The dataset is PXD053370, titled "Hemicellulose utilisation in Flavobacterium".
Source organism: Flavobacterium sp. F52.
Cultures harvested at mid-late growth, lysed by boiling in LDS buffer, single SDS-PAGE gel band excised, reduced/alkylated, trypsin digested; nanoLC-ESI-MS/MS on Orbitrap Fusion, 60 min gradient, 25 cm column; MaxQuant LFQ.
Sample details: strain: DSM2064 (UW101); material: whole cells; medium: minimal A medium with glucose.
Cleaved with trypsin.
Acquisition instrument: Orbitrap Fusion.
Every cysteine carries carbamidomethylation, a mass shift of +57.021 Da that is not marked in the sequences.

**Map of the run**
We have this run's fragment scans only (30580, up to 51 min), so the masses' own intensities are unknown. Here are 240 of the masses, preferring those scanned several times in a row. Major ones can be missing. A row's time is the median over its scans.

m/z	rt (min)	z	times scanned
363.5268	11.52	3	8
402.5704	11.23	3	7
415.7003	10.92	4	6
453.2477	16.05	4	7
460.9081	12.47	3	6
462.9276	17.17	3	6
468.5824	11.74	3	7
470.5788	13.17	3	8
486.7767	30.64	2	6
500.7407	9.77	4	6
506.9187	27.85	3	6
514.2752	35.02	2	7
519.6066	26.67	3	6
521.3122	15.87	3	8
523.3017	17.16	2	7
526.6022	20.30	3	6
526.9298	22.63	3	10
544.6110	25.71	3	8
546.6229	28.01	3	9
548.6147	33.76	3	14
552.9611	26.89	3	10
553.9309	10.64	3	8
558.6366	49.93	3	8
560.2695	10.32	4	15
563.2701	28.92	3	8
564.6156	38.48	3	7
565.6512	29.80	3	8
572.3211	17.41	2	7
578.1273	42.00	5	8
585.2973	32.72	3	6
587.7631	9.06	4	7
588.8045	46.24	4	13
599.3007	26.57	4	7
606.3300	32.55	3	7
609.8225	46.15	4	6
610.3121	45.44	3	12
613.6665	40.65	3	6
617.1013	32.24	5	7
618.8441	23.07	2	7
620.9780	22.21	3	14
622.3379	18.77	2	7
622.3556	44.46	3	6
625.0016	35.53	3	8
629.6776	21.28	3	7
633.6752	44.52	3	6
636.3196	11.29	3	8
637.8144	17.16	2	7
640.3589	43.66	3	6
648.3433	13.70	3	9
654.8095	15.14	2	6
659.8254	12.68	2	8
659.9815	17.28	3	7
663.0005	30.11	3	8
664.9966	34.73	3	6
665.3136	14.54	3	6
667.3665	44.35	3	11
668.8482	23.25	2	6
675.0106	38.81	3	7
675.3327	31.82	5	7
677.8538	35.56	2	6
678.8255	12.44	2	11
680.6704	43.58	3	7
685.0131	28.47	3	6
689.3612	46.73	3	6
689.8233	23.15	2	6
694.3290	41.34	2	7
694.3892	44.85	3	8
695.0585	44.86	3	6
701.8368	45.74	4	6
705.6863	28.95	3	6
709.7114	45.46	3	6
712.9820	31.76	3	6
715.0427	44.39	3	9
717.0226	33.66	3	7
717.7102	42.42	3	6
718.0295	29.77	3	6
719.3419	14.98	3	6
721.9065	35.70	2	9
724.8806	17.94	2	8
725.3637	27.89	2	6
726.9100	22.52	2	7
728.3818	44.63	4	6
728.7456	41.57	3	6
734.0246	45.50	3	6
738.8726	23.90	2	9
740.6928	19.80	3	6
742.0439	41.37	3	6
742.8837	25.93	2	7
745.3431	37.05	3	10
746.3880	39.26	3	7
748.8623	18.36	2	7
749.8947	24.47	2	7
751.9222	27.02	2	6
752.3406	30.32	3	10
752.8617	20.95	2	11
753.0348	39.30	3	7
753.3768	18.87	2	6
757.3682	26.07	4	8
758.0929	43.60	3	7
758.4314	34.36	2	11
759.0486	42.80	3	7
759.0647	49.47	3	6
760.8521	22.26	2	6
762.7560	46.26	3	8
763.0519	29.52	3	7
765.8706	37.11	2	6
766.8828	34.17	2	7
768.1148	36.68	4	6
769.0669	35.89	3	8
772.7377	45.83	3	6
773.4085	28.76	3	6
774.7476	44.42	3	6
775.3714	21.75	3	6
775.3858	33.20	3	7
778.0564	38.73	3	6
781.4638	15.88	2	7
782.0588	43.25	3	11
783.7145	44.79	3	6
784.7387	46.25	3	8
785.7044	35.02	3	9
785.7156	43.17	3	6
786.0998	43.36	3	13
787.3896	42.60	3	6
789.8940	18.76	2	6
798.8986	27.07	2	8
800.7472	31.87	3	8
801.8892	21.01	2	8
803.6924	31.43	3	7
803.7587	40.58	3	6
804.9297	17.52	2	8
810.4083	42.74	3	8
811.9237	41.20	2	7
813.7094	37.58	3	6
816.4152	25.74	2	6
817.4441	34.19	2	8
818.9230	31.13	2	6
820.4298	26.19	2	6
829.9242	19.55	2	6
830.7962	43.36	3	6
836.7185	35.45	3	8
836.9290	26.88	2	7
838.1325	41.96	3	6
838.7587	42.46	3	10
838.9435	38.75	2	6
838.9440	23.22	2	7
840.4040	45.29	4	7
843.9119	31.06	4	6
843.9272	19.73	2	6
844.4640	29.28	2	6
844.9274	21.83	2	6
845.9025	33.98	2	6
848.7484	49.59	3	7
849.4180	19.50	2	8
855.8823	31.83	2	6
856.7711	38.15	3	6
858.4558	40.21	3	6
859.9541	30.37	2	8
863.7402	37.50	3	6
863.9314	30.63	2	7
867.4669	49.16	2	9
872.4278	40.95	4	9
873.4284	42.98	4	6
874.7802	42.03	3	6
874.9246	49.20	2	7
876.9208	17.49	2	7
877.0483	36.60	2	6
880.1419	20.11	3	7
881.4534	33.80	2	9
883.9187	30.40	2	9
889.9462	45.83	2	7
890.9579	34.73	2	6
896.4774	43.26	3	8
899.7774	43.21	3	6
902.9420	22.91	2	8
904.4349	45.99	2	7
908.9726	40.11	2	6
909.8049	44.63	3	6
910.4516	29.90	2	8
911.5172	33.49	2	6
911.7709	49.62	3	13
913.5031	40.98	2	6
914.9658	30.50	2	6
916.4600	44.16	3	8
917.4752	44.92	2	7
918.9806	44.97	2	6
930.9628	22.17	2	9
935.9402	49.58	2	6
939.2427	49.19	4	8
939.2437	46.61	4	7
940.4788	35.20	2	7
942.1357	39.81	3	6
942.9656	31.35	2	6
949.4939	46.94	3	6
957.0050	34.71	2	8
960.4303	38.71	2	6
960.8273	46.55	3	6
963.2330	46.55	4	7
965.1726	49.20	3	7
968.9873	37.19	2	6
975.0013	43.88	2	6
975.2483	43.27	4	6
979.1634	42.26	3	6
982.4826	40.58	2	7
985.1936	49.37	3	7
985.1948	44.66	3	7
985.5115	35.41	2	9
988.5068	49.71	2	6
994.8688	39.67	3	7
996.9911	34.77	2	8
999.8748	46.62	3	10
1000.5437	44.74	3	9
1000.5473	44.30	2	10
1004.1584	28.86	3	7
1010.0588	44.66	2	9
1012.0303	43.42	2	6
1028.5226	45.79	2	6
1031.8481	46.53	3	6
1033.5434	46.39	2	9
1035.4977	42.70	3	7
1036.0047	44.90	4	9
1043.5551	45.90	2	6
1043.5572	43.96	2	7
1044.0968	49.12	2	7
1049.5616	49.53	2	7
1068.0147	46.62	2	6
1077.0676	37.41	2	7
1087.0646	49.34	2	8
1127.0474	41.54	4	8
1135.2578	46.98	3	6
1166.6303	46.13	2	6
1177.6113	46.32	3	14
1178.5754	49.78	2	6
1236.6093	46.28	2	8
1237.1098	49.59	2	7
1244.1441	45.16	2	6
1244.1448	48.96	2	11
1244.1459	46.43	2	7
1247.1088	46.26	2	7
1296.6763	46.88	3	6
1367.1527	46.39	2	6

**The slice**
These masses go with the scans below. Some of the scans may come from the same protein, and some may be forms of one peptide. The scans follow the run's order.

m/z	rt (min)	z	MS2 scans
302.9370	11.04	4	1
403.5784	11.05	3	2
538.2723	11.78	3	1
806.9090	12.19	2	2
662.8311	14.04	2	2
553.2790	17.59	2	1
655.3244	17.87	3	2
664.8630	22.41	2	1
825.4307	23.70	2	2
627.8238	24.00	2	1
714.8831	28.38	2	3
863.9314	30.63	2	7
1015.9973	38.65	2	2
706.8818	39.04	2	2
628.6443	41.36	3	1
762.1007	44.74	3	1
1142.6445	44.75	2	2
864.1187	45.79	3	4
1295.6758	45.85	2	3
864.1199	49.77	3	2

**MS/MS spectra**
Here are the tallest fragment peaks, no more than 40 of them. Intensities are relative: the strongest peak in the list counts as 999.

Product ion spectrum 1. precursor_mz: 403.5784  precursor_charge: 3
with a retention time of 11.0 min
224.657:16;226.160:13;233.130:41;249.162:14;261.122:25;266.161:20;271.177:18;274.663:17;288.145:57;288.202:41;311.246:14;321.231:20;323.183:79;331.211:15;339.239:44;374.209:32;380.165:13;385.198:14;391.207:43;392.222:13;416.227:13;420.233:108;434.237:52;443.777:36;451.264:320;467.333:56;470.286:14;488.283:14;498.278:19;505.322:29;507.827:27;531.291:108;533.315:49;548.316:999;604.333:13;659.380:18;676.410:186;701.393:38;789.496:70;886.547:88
Top candidate: GHKPIKPYLR
Assignment confidence: very high, 99%
Peaks accounted for: 261.122 is PY internal; 266.161 is HK internal; 271.177 is y2-17; 274.663 is y4(2+); 288.202 is y2; 323.183 is b3; 331.211 is b6(2+); 339.239 is KPI internal; 374.209 is PYL internal; 420.233 is b4; 434.237 is y3-17; 443.777 is y7(2+); 451.264 is y3; 467.333 is KPIK internal; 505.322 is a5; 507.827 is y8(2+); 531.291 is y4-17; 533.315 is b5; 548.316 is y4; 659.380 is y5-17; 676.410 is y5; 789.496 is y6; 886.547 is y7

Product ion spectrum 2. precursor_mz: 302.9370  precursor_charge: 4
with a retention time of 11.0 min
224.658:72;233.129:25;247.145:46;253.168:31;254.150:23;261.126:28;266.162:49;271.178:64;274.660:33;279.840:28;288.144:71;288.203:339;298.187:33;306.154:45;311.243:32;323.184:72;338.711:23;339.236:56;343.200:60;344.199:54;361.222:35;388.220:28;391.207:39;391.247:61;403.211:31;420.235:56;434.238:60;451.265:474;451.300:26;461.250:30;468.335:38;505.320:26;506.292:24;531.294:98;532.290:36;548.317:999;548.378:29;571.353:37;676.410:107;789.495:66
Same neutral mass as scan 1, in a different charge state and at about the same time. The peaks in common include scan 1's b3, b4, y2, y3, y4, y4(2+), y5 and y6.
Top candidate: GHKPIKPYLR
Assignment confidence: very high, 99%
Peaks accounted for: 266.162 is HK internal; 271.178 is y2-17; 274.660 is y4(2+); 288.203 is y2; 306.154 is b3-17; 323.184 is b3; 338.711 is y5(2+); 339.236 is KPI internal; 403.211 is b4-17; 420.235 is b4; 434.238 is y3-17; 451.265 is y3; 531.294 is y4-17; 548.317 is y4; 676.410 is y5; 789.495 is y6

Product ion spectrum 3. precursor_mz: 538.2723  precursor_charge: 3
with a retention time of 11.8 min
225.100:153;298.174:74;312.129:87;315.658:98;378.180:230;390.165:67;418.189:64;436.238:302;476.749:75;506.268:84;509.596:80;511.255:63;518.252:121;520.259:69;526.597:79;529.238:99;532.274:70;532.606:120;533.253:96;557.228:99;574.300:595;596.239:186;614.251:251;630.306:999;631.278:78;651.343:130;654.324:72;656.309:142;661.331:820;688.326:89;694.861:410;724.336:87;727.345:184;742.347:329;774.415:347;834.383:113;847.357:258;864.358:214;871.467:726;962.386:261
Top candidate: SHSSGTGKPLSPVCAK
Assignment confidence: very high, 99%
Peaks accounted for: 225.100 is b2; 298.174 is PLS internal; 312.129 is b3; 378.180 is y3; 436.238 is y8(2+); 476.749 is b10(2+); 511.255 is b11-18(2+); 520.259 is b11(2+); 529.238 is a6; 532.274 is prec-18(3+); 532.606 is prec-18(3+) isotope; 557.228 is b6; 574.300 is y5; 596.239 is b7-18; 614.251 is b7; 651.343 is y13(2+); 654.324 is PLSPVC internal; 661.331 is y6; 694.861 is y14(2+); 724.336 is b8-18; 742.347 is b8; 774.415 is y7; 871.467 is y8

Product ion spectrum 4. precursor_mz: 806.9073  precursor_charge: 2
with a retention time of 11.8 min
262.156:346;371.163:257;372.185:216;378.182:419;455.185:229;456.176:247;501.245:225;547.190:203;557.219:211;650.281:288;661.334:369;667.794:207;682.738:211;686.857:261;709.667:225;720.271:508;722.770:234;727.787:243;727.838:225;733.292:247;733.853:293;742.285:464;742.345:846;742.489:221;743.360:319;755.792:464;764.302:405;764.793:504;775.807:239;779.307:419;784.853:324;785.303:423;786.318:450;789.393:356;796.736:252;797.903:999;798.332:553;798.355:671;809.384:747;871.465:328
The same neutral mass as scan 3, in a different charge state and at about the same time. The peaks in common include scan 3's b8, y3, y6 and y8.
Top candidate: SHSSGTGKPLSPVCAK
Assignment confidence: high, 85%
Peaks accounted for: 378.182 is y3; 456.176 is b5; 661.334 is y6; 733.853 is b15(2+); 742.345 is b8; 797.903 is prec-18(2+); 871.465 is y8

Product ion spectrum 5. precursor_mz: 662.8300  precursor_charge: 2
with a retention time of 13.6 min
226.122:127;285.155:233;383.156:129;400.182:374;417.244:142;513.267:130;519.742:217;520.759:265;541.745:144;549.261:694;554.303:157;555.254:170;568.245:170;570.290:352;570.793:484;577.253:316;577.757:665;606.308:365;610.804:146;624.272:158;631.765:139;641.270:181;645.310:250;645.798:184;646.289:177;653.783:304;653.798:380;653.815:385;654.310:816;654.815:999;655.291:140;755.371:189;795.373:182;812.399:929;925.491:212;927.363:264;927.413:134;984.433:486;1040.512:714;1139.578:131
Top candidate: NAVDIGSNHVNGK
Assignment confidence: very high, 99%
Peaks accounted for: 285.155 is b3; 383.156 is b4-17; 400.182 is b4; 417.244 is y4; 513.267 is b5; 520.759 is y10(2+); 554.303 is y5; 570.290 is b6; 755.371 is y7; 795.373 is y8-17; 812.399 is y8; 925.491 is y9; 1040.512 is y10; 1139.578 is y11

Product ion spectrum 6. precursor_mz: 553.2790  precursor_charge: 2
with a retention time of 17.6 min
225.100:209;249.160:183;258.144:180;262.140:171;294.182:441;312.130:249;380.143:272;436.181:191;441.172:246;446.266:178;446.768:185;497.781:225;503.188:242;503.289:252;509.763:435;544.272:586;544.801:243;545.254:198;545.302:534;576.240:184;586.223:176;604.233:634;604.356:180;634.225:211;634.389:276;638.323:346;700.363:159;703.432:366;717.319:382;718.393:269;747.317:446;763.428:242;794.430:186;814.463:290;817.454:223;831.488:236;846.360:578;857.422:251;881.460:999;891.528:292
Top candidate: SHSEYIELK
Assignment confidence: very high, 99%
Peaks accounted for: 225.100 is b2; 312.130 is b3; 380.143 is SEY internal; 441.172 is b4; 509.763 is y8(2+); 544.272 is prec-18(2+); 576.240 is a5; 586.223 is b5-18; 604.233 is b5; 717.319 is b6; 794.430 is y6; 846.360 is b7; 881.460 is y7
Probable second peptide in the scan: SYDHMLVDK, charge 2, m/z 554.26; its peaks: 262.140 is y2; 503.188 is b4; 634.225 is b5; 747.317 is b6; 857.422 is y7

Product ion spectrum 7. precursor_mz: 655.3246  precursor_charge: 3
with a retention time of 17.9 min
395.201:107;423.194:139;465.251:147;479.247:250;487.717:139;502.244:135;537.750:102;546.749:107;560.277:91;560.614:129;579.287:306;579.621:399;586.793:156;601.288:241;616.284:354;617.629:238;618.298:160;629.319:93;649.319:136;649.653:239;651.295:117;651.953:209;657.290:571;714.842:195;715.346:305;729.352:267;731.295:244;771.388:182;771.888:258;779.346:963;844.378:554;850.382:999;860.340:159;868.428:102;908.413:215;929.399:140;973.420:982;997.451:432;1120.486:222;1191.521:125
Top candidate: LDGHIVQGHVDQTGVCTK
Assignment confidence: high, 90%
Peaks accounted for: 395.201 is a4; 423.194 is b4; 479.247 is b9(2+); 560.277 is y15(3+); 560.614 is y15(3+) isotope; 579.287 is y16(3+); 579.621 is y16(3+) isotope; 601.288 is y11(2+); 617.629 is y17(3+); 649.319 is prec-18(3+); 649.653 is prec-17(3+); 714.842 is y13(2+); 715.346 is y13(2+) isotope; 729.352 is b14(2+); 771.388 is y14(2+); 771.888 is y14(2+) isotope; 850.382 is b16-17(2+); 868.428 is y16(2+); 908.413 is y8

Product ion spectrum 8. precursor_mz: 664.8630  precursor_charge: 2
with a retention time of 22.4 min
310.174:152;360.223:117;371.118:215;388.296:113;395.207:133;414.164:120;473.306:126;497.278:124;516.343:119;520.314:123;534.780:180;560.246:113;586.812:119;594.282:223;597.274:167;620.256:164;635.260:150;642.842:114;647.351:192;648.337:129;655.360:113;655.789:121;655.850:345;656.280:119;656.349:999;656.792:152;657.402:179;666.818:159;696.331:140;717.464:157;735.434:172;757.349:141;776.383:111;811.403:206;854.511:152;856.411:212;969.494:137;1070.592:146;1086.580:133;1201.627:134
Top candidate: KNTSYYVINVK
Assignment confidence: very high, 99%
Peaks accounted for: 360.223 is y3; 414.164 is SYY internal; 473.306 is y4; 534.780 is y9-18(2+); 594.282 is b5; 655.850 is prec-18(2+); 656.349 is prec-17(2+); 735.434 is y6; 757.349 is b6; 856.411 is b7; 969.494 is b8; 1086.580 is y9

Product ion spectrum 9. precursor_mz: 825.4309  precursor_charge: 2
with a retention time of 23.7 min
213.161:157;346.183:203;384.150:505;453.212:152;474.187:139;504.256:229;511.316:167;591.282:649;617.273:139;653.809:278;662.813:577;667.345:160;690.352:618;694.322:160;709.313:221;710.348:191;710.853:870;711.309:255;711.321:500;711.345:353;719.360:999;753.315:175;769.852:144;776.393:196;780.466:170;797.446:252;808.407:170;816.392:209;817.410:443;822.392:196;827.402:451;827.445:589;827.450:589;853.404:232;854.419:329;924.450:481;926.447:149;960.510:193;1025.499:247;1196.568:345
Top candidate: VILQGNTAYVSGTGNR
Assignment confidence: very high, 99%
Peaks accounted for: 213.161 is b2; 346.183 is y3; 504.256 is y5; 511.316 is b5; 591.282 is y6; 653.809 is y13-18(2+); 662.813 is y13(2+); 690.352 is y7; 710.348 is y14-18(2+); 710.853 is y14-17(2+); 719.360 is y14(2+); 797.446 is b8; 853.404 is y8; 924.450 is y9; 960.510 is b9; 1025.499 is y10; 1196.568 is y12

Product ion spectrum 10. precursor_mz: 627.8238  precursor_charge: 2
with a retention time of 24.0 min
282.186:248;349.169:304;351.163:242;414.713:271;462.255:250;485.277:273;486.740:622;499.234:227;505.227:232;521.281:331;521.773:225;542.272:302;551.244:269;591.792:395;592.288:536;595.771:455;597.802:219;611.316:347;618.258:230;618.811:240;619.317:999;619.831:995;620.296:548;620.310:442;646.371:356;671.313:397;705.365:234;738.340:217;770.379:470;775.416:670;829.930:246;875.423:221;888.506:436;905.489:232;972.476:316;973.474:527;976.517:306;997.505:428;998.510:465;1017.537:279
Top candidate: KENLVEYGFR
Assignment confidence: moderate, 80%
Peaks accounted for: 485.277 is b4; 542.272 is y4; 618.811 is prec-18(2+); 619.317 is prec-17(2+); 671.313 is y5; 770.379 is y6; 997.505 is y8; 998.510 is y8 isotope

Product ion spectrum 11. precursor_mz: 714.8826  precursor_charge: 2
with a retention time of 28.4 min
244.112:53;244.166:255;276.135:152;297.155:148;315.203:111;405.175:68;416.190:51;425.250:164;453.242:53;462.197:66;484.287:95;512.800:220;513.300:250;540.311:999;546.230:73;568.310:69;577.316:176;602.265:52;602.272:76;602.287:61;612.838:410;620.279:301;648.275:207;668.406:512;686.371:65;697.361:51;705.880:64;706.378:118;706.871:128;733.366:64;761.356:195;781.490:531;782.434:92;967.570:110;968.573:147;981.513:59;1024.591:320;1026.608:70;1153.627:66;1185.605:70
Top candidate: GFAEGWIKPQAPK
Assignment confidence: very high, 99%
Peaks accounted for: 244.166 is y2; 276.135 is b3; 297.155 is PQA internal; 315.203 is y3; 405.175 is b4; 425.250 is y4-18; 462.197 is b5; 484.287 is y8(2+); 512.800 is y9(2+); 513.300 is y9(2+) isotope; 540.311 is y5; 568.310 is y10-18(2+); 577.316 is y10(2+); 612.838 is y11(2+); 620.279 is a6; 648.275 is b6; 668.406 is y6; 686.371 is y12(2+); 705.880 is prec-18(2+); 733.366 is a7; 761.356 is b7; 781.490 is y7; 967.570 is y8; 1024.591 is y9; 1153.627 is y10; 1185.605 is b11

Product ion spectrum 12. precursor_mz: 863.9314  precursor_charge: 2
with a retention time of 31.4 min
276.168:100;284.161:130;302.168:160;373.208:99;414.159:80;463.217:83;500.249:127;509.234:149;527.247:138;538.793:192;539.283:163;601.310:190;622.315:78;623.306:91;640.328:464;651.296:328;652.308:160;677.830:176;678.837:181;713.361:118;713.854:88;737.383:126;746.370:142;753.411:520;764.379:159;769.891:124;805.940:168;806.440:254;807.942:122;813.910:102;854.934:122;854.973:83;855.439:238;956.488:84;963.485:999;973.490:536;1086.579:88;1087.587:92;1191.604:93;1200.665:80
Top candidate: TSLAYDIPGKFEETR
Assignment confidence: very high, 99%
Peaks accounted for: 276.168 is y2; 284.161 is b3-18; 302.168 is b3; 373.208 is b4; 463.217 is LAYD internal; 538.793 is y9(2+); 651.296 is b6; 677.830 is y11(2+); 713.361 is y12(2+); 746.370 is b7-18; 764.379 is b7; 769.891 is y13(2+); 854.934 is prec-18(2+); 855.439 is prec-18(2+) isotope; 963.485 is y8; 1191.604 is y10

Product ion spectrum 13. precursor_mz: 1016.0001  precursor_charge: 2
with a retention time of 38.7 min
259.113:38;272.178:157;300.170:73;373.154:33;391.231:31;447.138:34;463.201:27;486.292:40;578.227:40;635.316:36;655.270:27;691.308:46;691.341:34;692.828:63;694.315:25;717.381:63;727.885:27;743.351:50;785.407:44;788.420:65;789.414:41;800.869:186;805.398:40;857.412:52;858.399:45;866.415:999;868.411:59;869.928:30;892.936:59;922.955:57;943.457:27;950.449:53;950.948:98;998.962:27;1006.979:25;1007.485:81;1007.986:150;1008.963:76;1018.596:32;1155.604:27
Top candidate: WIPNTQTKEELLDDTDI
Assignment confidence: high, 90%
Peaks accounted for: 272.178 is a2; 300.170 is b2; 447.138 is DDTD internal; 463.201 is y4; 578.227 is y5; 691.308 is y6; 857.412 is y15-18(2+); 866.415 is y15(2+); 892.936 is b15(2+); 922.955 is y16(2+); 950.449 is b16(2+); 950.948 is b16(2+) isotope; 1007.485 is prec-17(2+); 1007.986 is prec-17(2+) isotope

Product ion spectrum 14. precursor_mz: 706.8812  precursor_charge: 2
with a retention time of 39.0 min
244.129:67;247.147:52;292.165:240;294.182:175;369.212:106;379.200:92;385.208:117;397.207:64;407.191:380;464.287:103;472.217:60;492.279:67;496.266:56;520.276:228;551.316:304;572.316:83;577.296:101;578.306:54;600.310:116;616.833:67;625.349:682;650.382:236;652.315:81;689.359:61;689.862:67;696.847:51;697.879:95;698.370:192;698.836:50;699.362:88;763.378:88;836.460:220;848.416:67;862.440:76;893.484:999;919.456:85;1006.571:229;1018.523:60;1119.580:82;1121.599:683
Top candidate: YKDIGWVSGIFK
Assignment confidence: very high, 99%
Peaks accounted for: 244.129 is KD internal; 292.165 is b2; 294.182 is y2; 379.200 is a3; 407.191 is b3; 464.287 is y4; 472.217 is DIGW internal; 492.279 is a4; 520.276 is b4; 551.316 is y5; 577.296 is b5; 616.833 is y11-17(2+); 625.349 is y11(2+); 650.382 is y6; 697.879 is prec-18(2+); 698.370 is prec-17(2+); 763.378 is b6; 836.460 is y7; 862.440 is b7; 893.484 is y8; 1006.571 is y9; 1119.580 is b10; 1121.599 is y10

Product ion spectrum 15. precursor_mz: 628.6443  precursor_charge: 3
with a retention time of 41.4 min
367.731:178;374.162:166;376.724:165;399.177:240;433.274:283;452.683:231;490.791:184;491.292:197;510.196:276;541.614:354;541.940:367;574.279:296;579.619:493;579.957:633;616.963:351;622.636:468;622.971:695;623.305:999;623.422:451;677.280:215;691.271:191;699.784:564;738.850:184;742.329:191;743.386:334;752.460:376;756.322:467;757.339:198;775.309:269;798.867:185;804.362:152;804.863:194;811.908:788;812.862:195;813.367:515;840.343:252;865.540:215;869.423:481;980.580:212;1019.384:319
Top candidate: FNHNDFEDLEHLILK
Assignment confidence: very high, 99%
Peaks accounted for: 367.731 is y6-18(2+); 399.177 is b3; 433.274 is y7(2+); 452.683 is b7(2+); 490.791 is y8(2+); 491.292 is y8(2+) isotope; 510.196 is b8(2+); 579.619 is y14(3+); 579.957 is y14(3+) isotope; 622.636 is prec-18(3+); 622.971 is prec-17(3+); 623.305 is prec-17(3+) isotope; 623.422 is y5; 691.271 is b11-17(2+); 699.784 is b11(2+); 743.386 is y12(2+); 752.460 is y6; 756.322 is b12(2+); 775.309 is b6; 804.362 is b13-17(2+); 804.863 is b13-17(2+) isotope; 811.908 is y13(2+); 812.862 is b13(2+); 865.540 is y7; 869.423 is b14(2+); 980.580 is y8; 1019.384 is b8

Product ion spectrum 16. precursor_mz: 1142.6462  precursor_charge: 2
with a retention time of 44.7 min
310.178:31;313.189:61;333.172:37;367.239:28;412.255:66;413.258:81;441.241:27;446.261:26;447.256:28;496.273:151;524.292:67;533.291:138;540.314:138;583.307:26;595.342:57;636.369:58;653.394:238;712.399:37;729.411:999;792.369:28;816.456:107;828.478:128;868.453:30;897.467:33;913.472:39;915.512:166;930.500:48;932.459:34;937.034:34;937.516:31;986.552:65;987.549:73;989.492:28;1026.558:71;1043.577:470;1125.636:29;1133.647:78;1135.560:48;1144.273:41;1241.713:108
Top candidate: QALVQIYNIVVGASVPVSLDAK
Assignment confidence: very high, 99%
Peaks accounted for: 313.189 is b3; 333.172 is y3; 412.255 is b4; 446.261 is y4; 533.291 is y5; 540.314 is b5; 583.307 is PVSLDA internal; 636.369 is b6-17; 653.394 is b6; 712.399 is y7-17; 729.411 is y7; 816.456 is b7; 828.478 is y8; 913.472 is b8-17; 915.512 is y9; 930.500 is b8; 937.034 is y18(2+); 986.552 is y10; 987.549 is y10 isotope; 1026.558 is b9-17; 1043.577 is b9; 1125.636 is b10-17; 1133.647 is prec-18(2+); 1241.713 is b11

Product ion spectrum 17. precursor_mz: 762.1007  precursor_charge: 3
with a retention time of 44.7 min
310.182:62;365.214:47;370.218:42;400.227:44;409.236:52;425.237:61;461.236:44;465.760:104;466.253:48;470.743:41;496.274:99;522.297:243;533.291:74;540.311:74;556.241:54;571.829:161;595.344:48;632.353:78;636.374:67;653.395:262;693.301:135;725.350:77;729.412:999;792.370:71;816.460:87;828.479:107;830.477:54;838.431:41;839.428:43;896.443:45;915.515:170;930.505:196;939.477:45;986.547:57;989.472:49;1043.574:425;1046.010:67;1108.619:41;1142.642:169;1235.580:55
The same neutral mass as scan 16, in a different charge state and at about the same time. Recurring here: that scan's b7, b8, b9, y5, y7, y8, y9 and y10.
Top candidate: QALVQIYNIVVGASVPVSLDAK
Assignment confidence: very high, 99%
Peaks accounted for: 365.214 is y7(2+); 522.297 is y11(2+); 533.291 is y5; 540.311 is b5; 571.829 is y12(2+); 632.353 is y6; 636.374 is b6-17; 653.395 is b6; 729.412 is y7; 816.460 is b7; 828.479 is y8; 915.515 is y9; 930.505 is b8; 986.547 is y10; 1043.574 is b9; 1142.642 is b10

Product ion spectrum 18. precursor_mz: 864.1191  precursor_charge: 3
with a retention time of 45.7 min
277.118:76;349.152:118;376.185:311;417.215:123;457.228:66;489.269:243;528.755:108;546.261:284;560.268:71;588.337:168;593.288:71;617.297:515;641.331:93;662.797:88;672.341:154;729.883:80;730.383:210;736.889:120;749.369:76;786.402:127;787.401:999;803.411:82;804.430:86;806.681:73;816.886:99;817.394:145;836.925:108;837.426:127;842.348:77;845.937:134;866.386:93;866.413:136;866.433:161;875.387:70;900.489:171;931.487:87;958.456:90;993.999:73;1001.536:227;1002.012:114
Top candidate: EFVLVGGTNLNTSGTVTLGIAEGGQR
Assignment confidence: high, 90%
Peaks accounted for: 277.118 is b2; 376.185 is b3; 417.215 is y4; 489.269 is b4; 546.261 is y5; 588.337 is b5; 617.297 is y6; 730.383 is y7; 787.401 is y8; 900.489 is y9; 1001.536 is y10; 1002.012 is y21(2+)

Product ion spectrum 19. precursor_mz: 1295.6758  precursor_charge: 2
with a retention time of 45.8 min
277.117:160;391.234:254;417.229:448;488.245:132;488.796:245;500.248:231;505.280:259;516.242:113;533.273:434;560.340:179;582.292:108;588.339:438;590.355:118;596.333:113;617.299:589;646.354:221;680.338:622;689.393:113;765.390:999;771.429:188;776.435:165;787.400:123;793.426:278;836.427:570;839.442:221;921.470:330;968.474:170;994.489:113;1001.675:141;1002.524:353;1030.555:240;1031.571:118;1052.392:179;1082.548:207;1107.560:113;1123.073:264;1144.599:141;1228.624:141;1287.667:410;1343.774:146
Same neutral mass as scan 18, in a different charge state and at about the same time. The peaks in common include that scan's b2, b5, y6 and y8.
Top candidate: EFVLVGGTNLNTSGTVTLGIAEGGQR
Assignment confidence: low, 60%
Peaks accounted for: 277.117 is b2; 560.340 is a5; 588.339 is b5; 617.299 is y6; 787.400 is y8; 1030.555 is b10; 1144.599 is b11; 1228.624 is b12-17
Probable second peptide in the scan: GYQALFLQGGASTAFLMAPYNLMK, charge 2, m/z 1296.65; its peaks: 391.234 is y3; 505.280 is y4; 533.273 is b5; 680.338 is b6; 765.390 is y6; 793.426 is b7; 836.427 is y7

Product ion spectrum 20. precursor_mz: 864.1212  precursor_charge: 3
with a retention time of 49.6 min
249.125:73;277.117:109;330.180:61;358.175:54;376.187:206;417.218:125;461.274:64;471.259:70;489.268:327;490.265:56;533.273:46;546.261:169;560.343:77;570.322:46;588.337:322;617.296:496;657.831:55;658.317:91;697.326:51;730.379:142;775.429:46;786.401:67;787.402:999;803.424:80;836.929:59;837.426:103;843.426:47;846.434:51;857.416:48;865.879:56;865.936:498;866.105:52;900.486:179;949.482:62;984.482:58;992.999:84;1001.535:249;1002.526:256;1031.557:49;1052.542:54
Same precursor as scan 18, but 4 min later. Recurring here: scan 18's b5, y4, y5, y6, y7, y8, y9 and y10.
Top candidate: EFVLVGGTNLNTSGTVTLGIAEGGQR
Assignment confidence: high, 90%
Peaks accounted for: 249.125 is a2; 277.117 is b2; 358.175 is b3-18; 376.187 is b3; 417.218 is y4; 461.274 is a4; 471.259 is b4-18; 489.268 is b4; 546.261 is y5; 560.343 is a5; 570.322 is b5-18; 588.337 is b5; 617.296 is y6; 730.379 is y7; 775.429 is a8; 787.402 is y8; 803.424 is b8; 900.486 is y9; 992.999 is y21-18(2+); 1001.535 is y10

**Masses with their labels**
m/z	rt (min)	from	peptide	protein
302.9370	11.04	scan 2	GHKPIKPYLR	-
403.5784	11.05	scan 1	GHKPIKPYLR	-
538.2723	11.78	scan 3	SHSSGTGKPLSPVCAK	-
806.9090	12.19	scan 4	SHSSGTGKPLSPVCAK	-
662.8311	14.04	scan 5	NAVDIGSNHVNGK	-
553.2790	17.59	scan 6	SHSEYIELK	-
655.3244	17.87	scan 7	LDGHIVQGHVDQTGVCTK	-
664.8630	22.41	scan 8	KNTSYYVINVK	-
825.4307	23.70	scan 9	VILQGNTAYVSGTGNR	-
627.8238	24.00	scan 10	KENLVEYGFR (uncertain)	uvrB, if the peptide is right
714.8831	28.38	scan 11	GFAEGWIKPQAPK	-
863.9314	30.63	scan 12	TSLAYDIPGKFEETR	-
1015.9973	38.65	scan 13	WIPNTQTKEELLDDTDI	-
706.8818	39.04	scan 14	YKDIGWVSGIFK	-
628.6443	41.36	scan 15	FNHNDFEDLEHLILK	-
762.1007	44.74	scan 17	QALVQIYNIVVGASVPVSLDAK	-
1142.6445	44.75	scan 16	QALVQIYNIVVGASVPVSLDAK	-
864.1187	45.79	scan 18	EFVLVGGTNLNTSGTVTLGIAEGGQR	-
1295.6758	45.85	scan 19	EFVLVGGTNLNTSGTVTLGIAEGGQR (uncertain)	-
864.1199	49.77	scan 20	EFVLVGGTNLNTSGTVTLGIAEGGQR	-